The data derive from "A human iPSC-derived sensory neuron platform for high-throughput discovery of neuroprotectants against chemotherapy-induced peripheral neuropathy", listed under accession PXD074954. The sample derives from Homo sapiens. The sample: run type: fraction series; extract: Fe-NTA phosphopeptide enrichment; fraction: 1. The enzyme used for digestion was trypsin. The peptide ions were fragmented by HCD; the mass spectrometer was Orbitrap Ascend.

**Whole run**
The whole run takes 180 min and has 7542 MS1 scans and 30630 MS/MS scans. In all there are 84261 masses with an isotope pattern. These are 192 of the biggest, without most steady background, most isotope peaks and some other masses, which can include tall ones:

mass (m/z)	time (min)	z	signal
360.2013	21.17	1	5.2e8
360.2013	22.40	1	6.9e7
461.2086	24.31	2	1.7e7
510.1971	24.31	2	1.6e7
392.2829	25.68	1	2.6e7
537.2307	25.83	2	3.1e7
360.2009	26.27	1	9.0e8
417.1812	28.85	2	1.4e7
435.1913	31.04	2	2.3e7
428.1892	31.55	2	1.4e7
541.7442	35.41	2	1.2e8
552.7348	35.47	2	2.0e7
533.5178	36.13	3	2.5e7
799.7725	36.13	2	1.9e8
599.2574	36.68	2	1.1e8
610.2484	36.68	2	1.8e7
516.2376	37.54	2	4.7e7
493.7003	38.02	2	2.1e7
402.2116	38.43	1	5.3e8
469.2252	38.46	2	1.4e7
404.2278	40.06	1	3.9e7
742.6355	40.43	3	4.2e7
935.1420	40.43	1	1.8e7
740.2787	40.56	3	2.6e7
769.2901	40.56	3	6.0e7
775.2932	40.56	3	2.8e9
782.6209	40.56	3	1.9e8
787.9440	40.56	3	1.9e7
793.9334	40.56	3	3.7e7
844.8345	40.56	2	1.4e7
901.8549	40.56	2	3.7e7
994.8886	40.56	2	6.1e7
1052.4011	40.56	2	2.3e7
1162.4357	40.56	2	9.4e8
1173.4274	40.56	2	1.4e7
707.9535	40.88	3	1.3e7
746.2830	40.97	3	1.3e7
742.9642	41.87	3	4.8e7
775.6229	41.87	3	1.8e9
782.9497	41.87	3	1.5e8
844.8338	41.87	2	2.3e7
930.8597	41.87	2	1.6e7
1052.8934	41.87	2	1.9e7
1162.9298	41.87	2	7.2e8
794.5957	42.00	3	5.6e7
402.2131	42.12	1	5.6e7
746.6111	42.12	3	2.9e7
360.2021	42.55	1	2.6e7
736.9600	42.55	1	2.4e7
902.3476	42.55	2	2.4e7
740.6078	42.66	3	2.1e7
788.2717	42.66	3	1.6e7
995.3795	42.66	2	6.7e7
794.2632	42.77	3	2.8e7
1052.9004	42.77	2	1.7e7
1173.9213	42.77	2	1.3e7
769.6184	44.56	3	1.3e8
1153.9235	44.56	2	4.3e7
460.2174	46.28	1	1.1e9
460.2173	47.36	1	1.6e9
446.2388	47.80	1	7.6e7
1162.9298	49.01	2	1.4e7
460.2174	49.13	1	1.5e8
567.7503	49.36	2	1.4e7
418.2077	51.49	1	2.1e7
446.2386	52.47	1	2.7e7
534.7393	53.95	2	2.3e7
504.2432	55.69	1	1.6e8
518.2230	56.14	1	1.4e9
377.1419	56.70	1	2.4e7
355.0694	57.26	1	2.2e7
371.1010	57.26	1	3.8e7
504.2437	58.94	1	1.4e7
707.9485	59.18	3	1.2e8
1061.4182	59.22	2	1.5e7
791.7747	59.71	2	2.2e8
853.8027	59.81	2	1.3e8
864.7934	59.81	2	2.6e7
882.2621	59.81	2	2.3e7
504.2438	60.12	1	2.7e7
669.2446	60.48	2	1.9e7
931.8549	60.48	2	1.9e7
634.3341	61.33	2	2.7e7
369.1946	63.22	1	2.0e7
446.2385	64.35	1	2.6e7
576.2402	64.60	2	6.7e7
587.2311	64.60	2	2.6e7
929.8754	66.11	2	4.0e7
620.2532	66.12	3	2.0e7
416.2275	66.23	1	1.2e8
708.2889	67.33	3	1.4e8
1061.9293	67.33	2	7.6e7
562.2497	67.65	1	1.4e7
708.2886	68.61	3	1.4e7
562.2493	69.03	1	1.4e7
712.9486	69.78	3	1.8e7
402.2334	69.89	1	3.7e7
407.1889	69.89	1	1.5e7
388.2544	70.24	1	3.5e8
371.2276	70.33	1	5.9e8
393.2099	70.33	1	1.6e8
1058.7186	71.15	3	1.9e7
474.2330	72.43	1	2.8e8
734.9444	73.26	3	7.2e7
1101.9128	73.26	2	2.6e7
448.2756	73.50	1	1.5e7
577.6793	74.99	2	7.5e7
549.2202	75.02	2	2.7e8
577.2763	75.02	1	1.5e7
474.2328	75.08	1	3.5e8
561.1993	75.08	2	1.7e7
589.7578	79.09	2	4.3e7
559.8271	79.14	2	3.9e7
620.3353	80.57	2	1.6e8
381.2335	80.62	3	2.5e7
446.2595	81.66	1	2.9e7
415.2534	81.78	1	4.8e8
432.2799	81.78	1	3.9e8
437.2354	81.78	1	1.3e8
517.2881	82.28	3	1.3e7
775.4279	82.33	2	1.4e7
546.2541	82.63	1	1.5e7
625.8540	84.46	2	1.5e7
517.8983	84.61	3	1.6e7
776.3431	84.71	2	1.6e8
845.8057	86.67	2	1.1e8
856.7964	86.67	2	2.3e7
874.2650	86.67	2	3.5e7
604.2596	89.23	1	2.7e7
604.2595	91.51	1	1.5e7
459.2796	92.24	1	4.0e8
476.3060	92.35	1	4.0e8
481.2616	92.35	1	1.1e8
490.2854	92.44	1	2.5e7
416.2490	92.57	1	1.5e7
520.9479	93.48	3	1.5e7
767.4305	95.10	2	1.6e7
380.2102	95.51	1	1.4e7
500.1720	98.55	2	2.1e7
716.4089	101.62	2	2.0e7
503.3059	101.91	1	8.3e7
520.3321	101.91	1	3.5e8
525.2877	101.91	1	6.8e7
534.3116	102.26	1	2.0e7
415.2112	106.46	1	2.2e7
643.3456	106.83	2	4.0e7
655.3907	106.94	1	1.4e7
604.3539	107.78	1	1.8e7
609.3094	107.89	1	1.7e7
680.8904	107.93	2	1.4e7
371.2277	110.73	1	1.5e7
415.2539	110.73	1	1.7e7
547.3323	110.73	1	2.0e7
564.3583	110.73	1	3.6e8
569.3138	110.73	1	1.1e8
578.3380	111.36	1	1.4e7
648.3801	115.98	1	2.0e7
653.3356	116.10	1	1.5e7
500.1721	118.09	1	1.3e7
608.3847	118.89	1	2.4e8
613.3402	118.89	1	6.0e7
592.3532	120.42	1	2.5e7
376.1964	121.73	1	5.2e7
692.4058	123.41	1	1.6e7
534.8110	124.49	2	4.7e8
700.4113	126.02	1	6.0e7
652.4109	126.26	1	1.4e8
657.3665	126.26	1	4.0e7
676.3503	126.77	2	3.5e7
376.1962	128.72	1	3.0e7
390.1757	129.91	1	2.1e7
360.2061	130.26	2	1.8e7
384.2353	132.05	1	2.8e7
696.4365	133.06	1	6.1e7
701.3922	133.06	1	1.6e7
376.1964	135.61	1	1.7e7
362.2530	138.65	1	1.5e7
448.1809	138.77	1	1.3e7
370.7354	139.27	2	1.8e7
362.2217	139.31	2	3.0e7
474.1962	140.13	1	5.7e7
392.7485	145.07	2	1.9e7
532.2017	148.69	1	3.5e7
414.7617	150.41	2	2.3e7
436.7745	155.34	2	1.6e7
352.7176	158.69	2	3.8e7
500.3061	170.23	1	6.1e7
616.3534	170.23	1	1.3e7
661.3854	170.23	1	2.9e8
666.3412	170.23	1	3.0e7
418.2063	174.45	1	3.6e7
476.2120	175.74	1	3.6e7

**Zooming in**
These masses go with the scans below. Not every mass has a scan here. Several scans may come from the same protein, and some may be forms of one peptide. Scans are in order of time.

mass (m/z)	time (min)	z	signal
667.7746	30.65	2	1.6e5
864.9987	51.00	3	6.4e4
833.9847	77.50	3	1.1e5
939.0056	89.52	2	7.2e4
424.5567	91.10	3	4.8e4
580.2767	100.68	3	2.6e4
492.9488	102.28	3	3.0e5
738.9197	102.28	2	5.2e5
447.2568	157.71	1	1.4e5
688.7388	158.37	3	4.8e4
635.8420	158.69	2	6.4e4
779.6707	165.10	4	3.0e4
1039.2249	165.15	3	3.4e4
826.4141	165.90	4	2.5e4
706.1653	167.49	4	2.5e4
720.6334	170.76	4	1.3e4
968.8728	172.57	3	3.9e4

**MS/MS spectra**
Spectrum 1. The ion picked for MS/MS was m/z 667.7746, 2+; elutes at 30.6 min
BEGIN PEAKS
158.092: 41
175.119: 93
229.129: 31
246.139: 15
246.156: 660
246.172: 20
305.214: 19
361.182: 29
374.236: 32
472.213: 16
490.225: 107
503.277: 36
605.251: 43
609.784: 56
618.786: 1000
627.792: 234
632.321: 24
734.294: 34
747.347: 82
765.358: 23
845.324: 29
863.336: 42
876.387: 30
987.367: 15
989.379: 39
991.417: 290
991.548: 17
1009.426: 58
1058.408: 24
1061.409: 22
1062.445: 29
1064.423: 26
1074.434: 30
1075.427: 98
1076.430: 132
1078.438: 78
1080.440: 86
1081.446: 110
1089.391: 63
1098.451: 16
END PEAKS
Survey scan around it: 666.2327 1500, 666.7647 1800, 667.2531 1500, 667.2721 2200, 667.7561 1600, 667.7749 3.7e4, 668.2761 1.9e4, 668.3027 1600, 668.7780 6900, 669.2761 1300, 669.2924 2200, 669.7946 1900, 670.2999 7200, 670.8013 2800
Peptide: [TMTpro]-S[Phospho]EEDEDAR
Chance of being right: 99%
Ions assigned: 175.119 (y_1), 246.156 (y_2), 361.182 (y_3), 490.225 (y_4), 605.251 (y_5), 734.294 (y_6), 863.336 (y_7), 472.213 (b_1), 845.324 (b_4), 1089.391 (b_6), 158.092 (y_1-NH3), 229.129 (y_2-NH3), 503.277 (b_2-H3PO4), 632.321 (b_3-H3PO4), 747.347 (b_4-H3PO4), 876.387 (b_5-H3PO4), 991.417 (b_6-H3PO4), 1062.445 (b_7-H3PO4), 618.786 (p-H3PO4++), 305.214 (whole tag)

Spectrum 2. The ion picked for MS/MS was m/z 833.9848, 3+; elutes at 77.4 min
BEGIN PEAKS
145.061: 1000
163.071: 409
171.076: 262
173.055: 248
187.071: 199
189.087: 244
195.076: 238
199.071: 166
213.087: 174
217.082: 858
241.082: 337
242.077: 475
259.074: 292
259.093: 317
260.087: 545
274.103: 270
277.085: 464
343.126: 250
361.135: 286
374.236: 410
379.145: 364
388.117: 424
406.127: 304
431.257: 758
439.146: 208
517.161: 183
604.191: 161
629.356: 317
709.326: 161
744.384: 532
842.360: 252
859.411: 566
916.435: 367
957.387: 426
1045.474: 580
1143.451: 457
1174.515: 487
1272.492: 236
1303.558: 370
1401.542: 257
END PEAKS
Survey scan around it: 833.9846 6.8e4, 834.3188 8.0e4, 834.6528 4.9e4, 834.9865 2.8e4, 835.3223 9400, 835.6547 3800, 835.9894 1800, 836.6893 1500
Peptide: [TMTpro]-S[Phospho]GPTDDGEEEM[Oxidation]EEDTVTN[Deamidated]GS
Chance of being right: 90%
Ions assigned: 163.071 (y_2), 379.145 (y_4), 842.360 (b_5), 957.387 (b_6), 1143.451 (b_8), 1272.492 (b_9), 1401.542 (b_10), 145.061 (y_2-H2O), 260.087 (y_3-H2O), 361.135 (y_4-H2O), 431.257 (b_2-H3PO4), 629.356 (b_4-H3PO4), 709.326 (b_4-H2O), 744.384 (b_5-H3PO4), 859.411 (b_6-H3PO4), 916.435 (b_7-H3PO4), 1045.474 (b_8-H3PO4), 1174.515 (b_9-H3PO4), 1303.558 (b_10-H3PO4), 173.055 (internal DG), 187.071 (internal GE), 189.087 (internal TD-CO), 199.071 (internal TD-H2O), 217.082 (internal TD), 241.082 (internal EE-H2O), 259.074 (internal EM[Oxidation]-H2O), 259.093 (internal EE), 274.103 (internal TN[Deamidated]G), 277.085 (internal EM[Oxidation]), 388.117 (internal EEM[Oxidation]-H2O), 406.127 (internal EEM[Oxidation])

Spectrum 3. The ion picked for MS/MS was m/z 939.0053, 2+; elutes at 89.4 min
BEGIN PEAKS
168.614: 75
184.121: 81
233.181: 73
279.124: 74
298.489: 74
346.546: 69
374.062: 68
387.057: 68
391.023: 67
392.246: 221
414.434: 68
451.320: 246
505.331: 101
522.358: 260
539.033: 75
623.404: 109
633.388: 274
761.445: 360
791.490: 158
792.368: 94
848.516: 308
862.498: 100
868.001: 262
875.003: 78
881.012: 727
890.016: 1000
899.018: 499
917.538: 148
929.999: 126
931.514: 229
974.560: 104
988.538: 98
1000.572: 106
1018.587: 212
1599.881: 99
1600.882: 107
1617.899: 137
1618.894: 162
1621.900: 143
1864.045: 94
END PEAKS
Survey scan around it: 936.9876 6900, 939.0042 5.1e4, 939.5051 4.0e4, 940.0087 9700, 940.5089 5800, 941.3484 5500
Peptide: [TMTpro]-SLQQTS[Phospho]GPATAK[TMTpro]
Chance of being right: 99%
Ions assigned: 451.320 (y_1), 522.358 (y_2), 623.404 (y_3), 791.490 (y_5), 848.516 (y_6), 392.246 (b_1), 505.331 (b_2), 633.388 (b_3), 761.445 (b_4), 862.498 (b_5), 917.538 (y_7-H3PO4), 1018.587 (y_8-H3PO4), 931.514 (b_6-H3PO4), 988.538 (b_7-H3PO4), 890.016 (p-H3PO4++), 929.999 (p-H2O++)

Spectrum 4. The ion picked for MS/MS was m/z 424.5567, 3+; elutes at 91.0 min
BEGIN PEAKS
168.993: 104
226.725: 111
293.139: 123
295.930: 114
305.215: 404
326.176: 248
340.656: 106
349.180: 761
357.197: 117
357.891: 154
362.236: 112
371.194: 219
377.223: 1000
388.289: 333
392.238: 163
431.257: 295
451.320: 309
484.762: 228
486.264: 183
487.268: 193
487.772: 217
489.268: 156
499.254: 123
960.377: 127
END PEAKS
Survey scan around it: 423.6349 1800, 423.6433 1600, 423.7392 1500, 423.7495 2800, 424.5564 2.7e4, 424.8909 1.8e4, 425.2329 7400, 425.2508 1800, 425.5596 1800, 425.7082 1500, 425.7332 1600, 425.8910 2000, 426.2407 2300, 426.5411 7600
Peptide: unassigned

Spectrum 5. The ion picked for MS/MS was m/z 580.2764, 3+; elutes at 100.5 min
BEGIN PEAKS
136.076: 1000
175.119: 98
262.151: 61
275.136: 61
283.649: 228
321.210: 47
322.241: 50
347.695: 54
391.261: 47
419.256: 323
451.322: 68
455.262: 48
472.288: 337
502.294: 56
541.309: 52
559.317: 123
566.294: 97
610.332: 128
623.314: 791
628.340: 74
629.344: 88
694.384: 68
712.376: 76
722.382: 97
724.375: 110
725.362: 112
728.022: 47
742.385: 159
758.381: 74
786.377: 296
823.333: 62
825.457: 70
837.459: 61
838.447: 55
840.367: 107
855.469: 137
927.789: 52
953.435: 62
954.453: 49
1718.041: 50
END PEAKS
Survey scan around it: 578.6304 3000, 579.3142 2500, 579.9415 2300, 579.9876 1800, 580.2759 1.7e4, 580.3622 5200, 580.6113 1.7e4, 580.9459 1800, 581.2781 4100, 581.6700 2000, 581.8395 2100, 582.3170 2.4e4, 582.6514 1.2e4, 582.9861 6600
Peptide: [TMTpro]-NM[Oxidation]GYLNS[Phospho]SPLSR
Chance of being right: 50%
Competing matches: [TMTpro]-NM[Oxidation]GYLNSS[Phospho]PLSR, 45%
Ions assigned (best match): 175.119 (y_1), 262.151 (y_2), 472.288 (y_4), 559.317 (y_5), 840.367 (y_7), 419.256 (b_1), 566.294 (b_2), 623.314 (b_3), 786.377 (b_4), 455.262 (y_4-NH3), 541.309 (y_5-H2O), 628.340 (y_6-H3PO4), 742.385 (y_7-H3PO4), 823.333 (y_7-NH3), 855.469 (y_8-H3PO4), 502.294 (b_2-CH4SO), 722.382 (b_4-CH4SO), 391.261 (a_1), 758.381 (a_4), 136.076 (imm Y)

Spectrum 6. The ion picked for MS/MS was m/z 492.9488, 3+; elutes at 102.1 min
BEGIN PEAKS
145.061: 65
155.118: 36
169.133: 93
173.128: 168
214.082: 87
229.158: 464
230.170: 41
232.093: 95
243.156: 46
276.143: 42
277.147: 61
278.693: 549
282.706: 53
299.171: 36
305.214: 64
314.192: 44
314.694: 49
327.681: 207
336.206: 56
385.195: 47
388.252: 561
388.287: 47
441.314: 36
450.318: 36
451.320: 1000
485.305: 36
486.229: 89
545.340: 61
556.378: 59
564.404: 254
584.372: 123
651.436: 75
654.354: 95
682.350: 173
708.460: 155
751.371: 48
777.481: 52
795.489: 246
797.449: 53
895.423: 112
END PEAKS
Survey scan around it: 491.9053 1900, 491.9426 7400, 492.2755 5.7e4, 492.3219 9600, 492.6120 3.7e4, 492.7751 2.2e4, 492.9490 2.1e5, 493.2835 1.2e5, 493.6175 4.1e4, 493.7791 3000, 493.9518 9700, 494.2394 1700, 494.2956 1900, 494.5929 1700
Peptide: [TMTpro]-T[Phospho]PVSGSLK[TMTpro]
Chance of being right: 99%
Ions assigned: 451.320 (y_1), 564.404 (y_2), 282.706 (y_2++), 651.436 (y_3), 708.460 (y_4), 795.489 (y_5), 486.229 (b_1), 682.350 (b_3), 777.481 (y_5-H2O), 485.305 (b_2-H3PO4), 584.372 (b_3-H3PO4), 751.371 (b_4-H2O), 895.423 (b_6-H2O), 654.354 (a_3), 145.061 (internal SG), 214.082 (internal SGS-H2O), 232.093 (internal SGS), 305.214 (whole tag)

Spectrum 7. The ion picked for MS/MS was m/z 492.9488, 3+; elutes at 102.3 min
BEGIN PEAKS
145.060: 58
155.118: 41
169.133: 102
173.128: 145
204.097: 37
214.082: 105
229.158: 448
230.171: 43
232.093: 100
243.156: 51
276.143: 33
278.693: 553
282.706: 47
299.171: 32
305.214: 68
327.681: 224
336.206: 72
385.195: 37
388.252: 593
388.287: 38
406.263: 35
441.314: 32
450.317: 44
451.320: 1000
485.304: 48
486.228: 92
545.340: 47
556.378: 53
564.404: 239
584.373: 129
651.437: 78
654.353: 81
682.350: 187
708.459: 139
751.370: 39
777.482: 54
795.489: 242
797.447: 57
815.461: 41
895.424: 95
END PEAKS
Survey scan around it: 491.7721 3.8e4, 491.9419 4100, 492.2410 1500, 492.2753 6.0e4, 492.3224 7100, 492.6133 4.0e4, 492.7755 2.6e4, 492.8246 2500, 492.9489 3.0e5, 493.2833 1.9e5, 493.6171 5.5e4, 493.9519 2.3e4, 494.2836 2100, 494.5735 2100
The same precursor as scan 6 and at about the same time. Shared peaks include scan 6's b_1, b_3, y_1, y_2, y_2++, y_3, y_4 and y_5.
Peptide: [TMTpro]-T[Phospho]PVSGSLK[TMTpro]
Chance of being right: 99%
Ions assigned: 451.320 (y_1), 564.404 (y_2), 282.706 (y_2++), 651.437 (y_3), 708.459 (y_4), 795.489 (y_5), 486.228 (b_1), 682.350 (b_3), 777.482 (y_5-H2O), 485.304 (b_2-H3PO4), 584.373 (b_3-H3PO4), 751.370 (b_4-H2O), 815.461 (b_6-H3PO4), 895.424 (b_6-H2O), 654.353 (a_3), 145.060 (internal SG), 214.082 (internal SGS-H2O), 232.093 (internal SGS), 305.214 (whole tag)

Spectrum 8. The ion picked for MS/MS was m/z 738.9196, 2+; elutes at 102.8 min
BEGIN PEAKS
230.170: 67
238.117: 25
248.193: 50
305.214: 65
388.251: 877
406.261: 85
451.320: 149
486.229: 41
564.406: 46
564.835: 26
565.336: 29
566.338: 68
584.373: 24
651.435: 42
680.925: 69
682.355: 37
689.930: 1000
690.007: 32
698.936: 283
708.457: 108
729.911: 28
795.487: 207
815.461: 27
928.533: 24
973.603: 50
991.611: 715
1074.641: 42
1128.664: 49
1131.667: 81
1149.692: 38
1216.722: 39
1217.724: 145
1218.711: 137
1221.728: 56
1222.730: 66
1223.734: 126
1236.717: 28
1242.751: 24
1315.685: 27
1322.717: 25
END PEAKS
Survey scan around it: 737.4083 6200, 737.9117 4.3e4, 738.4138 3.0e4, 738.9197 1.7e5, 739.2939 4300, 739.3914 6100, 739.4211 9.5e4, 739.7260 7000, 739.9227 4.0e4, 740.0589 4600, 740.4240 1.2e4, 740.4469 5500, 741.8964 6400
The same neutral mass as scan 6, in a different charge state. Recurring here: that scan's b_1, b_3, y_1, y_2, y_3, y_4 and y_5.
Peptide: [TMTpro]-T[Phospho]PVSGSLK[TMTpro]
Chance of being right: 99%
Ions assigned: 451.320 (y_1), 564.406 (y_2), 651.435 (y_3), 708.457 (y_4), 795.487 (y_5), 991.611 (y_7), 486.229 (b_1), 682.355 (b_3), 973.603 (y_7-H2O), 584.373 (b_3-H3PO4), 815.461 (b_6-H3PO4), 689.930 (p-H3PO4++), 729.911 (p-H2O++), 305.214 (whole tag)

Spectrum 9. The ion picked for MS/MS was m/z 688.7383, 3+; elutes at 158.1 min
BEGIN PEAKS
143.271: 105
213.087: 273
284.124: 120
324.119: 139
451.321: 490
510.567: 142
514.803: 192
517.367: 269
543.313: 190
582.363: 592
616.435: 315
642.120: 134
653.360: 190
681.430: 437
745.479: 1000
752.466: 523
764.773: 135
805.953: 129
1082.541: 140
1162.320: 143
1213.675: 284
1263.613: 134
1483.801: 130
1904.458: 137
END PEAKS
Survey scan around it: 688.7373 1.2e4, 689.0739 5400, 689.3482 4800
Peptide: [TMTpro]-VLVEPDAGAGVAVMK[TMTpro]
Chance of being right: 99%
Ions assigned: 451.321 (y_1), 582.363 (y_2), 681.430 (y_3), 752.466 (y_4), 517.367 (b_2), 616.435 (b_3), 745.479 (b_4), 1213.675 (b_10), 213.087 (internal PD), 284.124 (internal PDA)

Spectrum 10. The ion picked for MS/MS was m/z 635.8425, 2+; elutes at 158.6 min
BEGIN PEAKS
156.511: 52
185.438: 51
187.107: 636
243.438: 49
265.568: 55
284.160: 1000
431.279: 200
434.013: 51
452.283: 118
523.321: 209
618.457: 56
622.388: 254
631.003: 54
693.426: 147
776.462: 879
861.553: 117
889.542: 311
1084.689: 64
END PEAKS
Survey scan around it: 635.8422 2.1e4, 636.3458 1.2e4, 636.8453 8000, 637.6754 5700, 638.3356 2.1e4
Peptide: [TMTpro]-FAVAT[Phospho]LPPA
Chance of being right: 98%
Ions assigned: 187.107 (y_2), 284.160 (y_3), 452.283 (b_1), 523.321 (b_2), 622.388 (b_3), 693.426 (b_4), 776.462 (b_5-H3PO4), 889.542 (b_6-H3PO4)

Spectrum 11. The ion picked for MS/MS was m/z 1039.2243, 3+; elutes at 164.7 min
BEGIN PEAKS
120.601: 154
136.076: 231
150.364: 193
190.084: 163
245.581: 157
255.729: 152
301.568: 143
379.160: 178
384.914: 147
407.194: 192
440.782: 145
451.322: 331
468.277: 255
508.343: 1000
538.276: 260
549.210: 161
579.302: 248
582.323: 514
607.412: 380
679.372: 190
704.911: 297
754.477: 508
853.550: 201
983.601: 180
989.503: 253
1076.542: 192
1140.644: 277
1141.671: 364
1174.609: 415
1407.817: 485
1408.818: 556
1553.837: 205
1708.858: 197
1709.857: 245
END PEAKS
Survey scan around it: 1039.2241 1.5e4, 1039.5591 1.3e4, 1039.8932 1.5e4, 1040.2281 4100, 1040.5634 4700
Peptide: [TMTpro]-YGGPPPDSVYSGVQPGIGTEVFVGK[TMTpro]
Chance of being right: 90%
Ions assigned: 451.322 (y_1), 508.343 (y_2), 607.412 (y_3), 754.477 (y_4), 853.550 (y_5), 1407.817 (y_11), 468.277 (b_1), 582.323 (b_3), 679.372 (b_4), 1174.609 (b_9), 1708.858 (b_14), 407.194 (internal PPPD), 136.076 (imm Y), 1408.818 (y_11 isotope), 1709.857 (b_14 isotope)

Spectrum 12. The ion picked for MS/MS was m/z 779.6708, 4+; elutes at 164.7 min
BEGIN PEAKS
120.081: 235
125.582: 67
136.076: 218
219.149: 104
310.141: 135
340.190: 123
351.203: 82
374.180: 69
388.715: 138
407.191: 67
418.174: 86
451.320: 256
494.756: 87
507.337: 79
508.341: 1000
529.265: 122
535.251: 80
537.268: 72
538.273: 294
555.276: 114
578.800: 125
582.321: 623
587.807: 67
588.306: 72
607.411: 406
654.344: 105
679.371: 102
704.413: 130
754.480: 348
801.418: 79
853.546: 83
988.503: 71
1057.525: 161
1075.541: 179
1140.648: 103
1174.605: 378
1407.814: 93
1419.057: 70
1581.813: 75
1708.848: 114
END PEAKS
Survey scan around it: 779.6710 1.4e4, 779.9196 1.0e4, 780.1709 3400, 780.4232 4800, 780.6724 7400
The same neutral mass as scan 11, in a different charge state and at about the same time. The peaks in common include scan 11's b_9, b_14, y_1, y_2, y_3, y_4, y_5 and y_11.
Peptide: [TMTpro]-YGGPPPDSVYSGVQPGIGTEVFVGK[TMTpro]
Chance of being right: 99%
Ions assigned: 451.320 (y_1), 508.341 (y_2), 607.411 (y_3), 754.480 (y_4), 853.546 (y_5), 1140.648 (y_8), 1407.814 (y_11), 704.413 (y_11++), 582.321 (b_3), 679.371 (b_4), 988.503 (b_7), 1075.541 (b_8), 1174.605 (b_9), 1708.848 (b_14), 1057.525 (b_8-H2O), 310.141 (internal PPD), 407.191 (internal PPPD), 555.276 (internal PGIGTE), 120.081 (imm F), 136.076 (imm Y)

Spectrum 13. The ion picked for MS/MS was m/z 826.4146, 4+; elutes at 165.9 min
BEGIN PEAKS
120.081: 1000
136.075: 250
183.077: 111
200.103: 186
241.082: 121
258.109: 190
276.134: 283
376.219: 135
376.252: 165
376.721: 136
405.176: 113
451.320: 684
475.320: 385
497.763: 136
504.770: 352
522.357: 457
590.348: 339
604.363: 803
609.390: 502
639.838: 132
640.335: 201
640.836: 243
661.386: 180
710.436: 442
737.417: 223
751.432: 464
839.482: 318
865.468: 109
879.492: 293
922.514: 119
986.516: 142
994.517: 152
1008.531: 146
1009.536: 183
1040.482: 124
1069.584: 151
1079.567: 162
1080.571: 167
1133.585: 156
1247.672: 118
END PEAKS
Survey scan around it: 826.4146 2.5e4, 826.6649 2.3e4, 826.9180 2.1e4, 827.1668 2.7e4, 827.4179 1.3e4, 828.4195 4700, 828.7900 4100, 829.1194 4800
Peptide: [TMTpro]-AVEFQEAQAYADDNSLLFM[Oxidation]ETSAK[TMTpro]
Chance of being right: 99%
Ions assigned: 451.320 (y_1), 522.357 (y_2), 609.390 (y_3), 710.436 (y_4), 839.482 (y_5), 986.516 (y_6), 1133.585 (y_7), 376.252 (b_1), 475.320 (b_2), 604.363 (b_3), 751.432 (b_4), 879.492 (b_5), 1008.531 (b_6), 1079.567 (b_7), 922.514 (y_6-CH4SO), 1069.584 (y_7-CH4SO), 200.103 (internal AQ), 258.109 (internal QE), 276.134 (internal FQ), 405.176 (internal EFQ), 120.081 (imm F), 136.075 (imm Y), 1009.536 (b_6 isotope), 1080.571 (b_7 isotope)

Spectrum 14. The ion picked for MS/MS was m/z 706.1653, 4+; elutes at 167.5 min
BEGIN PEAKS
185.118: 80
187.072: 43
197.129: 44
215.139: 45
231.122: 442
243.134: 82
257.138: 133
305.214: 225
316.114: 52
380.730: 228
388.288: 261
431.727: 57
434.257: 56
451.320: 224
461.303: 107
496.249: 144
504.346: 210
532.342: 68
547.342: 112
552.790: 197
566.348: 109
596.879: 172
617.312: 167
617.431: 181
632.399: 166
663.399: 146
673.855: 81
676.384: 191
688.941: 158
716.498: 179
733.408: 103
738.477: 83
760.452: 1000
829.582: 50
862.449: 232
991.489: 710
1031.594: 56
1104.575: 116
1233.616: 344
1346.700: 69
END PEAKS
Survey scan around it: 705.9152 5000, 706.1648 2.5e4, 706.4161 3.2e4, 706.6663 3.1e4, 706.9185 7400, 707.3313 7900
Peptide: [TMTpro]-EIEGEEIEIVLAK[TMTpro]PPDK[TMTpro]
Chance of being right: 99%
Ions assigned: 451.320 (y_1), 566.348 (y_2), 663.399 (y_3), 760.452 (y_4), 380.730 (y_4++), 596.879 (y_5++), 632.399 (y_6++), 688.941 (y_7++), 738.477 (y_8++), 434.257 (b_1), 547.342 (b_2), 676.384 (b_3), 733.408 (b_4), 862.449 (b_5), 991.489 (b_6), 1104.575 (b_7), 1233.616 (b_8), 1346.700 (b_9), 1031.594 (b_13++), 187.072 (internal EG), 215.139 (internal IE-CO), 243.134 (internal IE), 316.114 (internal EGE), 504.346 (internal AK[TMTpro]), 617.431 (internal LAK[TMTpro]), 716.498 (internal VLAK[TMTpro]), 305.214 (whole tag)

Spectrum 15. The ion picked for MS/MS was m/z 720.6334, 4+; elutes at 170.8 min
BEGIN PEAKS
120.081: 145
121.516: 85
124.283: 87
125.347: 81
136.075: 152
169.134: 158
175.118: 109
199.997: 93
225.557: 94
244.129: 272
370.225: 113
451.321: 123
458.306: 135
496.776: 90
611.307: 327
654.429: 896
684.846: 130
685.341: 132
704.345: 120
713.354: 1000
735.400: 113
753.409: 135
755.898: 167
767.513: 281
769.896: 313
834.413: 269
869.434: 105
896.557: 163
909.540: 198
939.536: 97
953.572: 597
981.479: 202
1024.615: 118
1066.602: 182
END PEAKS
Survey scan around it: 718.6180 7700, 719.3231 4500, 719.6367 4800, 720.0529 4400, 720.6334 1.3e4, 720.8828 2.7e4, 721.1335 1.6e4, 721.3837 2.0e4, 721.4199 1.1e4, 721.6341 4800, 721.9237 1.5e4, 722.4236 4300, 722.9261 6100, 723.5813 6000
Peptide: [TMTpro]-TFSHELSDFGLESTAGEIPVVAIR
Chance of being right: 99%
Ions assigned: 175.118 (y_1), 458.306 (y_4), 654.429 (y_6), 767.513 (y_7), 896.557 (y_8), 953.572 (y_9), 1024.615 (y_10), 611.307 (b_8++), 684.846 (b_9++), 713.354 (b_10++), 769.896 (b_11++), 834.413 (b_12++), 704.345 (b_10-H2O++), 120.081 (imm F)

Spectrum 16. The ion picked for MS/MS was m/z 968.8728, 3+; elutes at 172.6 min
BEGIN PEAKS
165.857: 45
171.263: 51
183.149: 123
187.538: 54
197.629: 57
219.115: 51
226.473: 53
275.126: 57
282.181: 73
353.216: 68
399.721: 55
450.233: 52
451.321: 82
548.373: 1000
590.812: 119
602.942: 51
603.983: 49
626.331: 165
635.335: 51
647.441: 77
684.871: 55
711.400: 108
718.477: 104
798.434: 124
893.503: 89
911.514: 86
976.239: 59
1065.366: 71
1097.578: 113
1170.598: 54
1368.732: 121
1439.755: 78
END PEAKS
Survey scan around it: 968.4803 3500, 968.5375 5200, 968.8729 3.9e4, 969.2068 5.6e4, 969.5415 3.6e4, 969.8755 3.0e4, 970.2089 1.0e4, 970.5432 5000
Peptide: [TMTpro]-AYTASLGETAVAFDFGPLAAVPK[TMTpro]
Chance of being right: 90%
Ions assigned: 451.321 (y_1), 548.373 (y_2), 647.441 (y_3), 718.477 (y_4), 711.400 (b_4), 798.434 (b_5), 911.514 (b_6), 1097.578 (b_8), 1368.732 (b_11), 1439.755 (b_12), 893.503 (b_6-H2O), 282.181 (internal PLA), 353.216 (internal PLAA)

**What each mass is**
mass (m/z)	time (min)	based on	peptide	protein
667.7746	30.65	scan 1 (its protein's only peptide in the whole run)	[TMTpro]-S[Phospho]EEDEDAR	LEMD2 (rests on one peptide)
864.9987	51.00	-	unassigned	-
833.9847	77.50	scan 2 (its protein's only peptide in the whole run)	[TMTpro]-S[Phospho]GPTDDGEEEM[Oxidation]EEDTVTN[Deamidated]GS	SNRPA1 (rests on one peptide)
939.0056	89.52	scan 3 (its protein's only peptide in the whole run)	[TMTpro]-SLQQTS[Phospho]GPATAK[TMTpro]	MAP2 (rests on one peptide)
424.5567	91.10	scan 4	unassigned	-
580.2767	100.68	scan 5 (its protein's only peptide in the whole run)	[TMTpro]-NM[Oxidation]GYLNS[Phospho]SPLSR (site uncertain)	CFAP97 (rests on one peptide)
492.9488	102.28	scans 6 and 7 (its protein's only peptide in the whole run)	[TMTpro]-T[Phospho]PVSGSLK[TMTpro]	THOC2 (rests on one peptide)
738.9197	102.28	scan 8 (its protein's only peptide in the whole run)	[TMTpro]-T[Phospho]PVSGSLK[TMTpro]	THOC2 (rests on one peptide)
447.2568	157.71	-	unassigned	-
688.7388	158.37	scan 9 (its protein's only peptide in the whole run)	[TMTpro]-VLVEPDAGAGVAVMK[TMTpro]	ECI1 (rests on one peptide)
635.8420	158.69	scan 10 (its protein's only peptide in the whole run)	[TMTpro]-FAVAT[Phospho]LPPA	PSMB6 (rests on one peptide)
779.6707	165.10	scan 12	[TMTpro]-YGGPPPDSVYSGVQPGIGTEVFVGK[TMTpro]	HNRNPR
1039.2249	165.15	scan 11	[TMTpro]-YGGPPPDSVYSGVQPGIGTEVFVGK[TMTpro]	HNRNPR
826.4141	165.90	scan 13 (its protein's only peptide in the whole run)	[TMTpro]-AVEFQEAQAYADDNSLLFM[Oxidation]ETSAK[TMTpro]	RAB5C (rests on one peptide)
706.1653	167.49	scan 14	[TMTpro]-EIEGEEIEIVLAK[TMTpro]PPDK[TMTpro]	HNRNPR
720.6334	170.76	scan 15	[TMTpro]-TFSHELSDFGLESTAGEIPVVAIR	PDIA3
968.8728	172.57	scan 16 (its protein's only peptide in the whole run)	[TMTpro]-AYTASLGETAVAFDFGPLAAVPK[TMTpro]	NUP88 (rests on one peptide)

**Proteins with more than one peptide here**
- Scans 11, 12 and 14: 2 peptides of Heterogeneous nuclear ribonucleoprotein R (HNRNPR, O43390). These scans cover residues 147-171 and 398-414 of its 633 residues.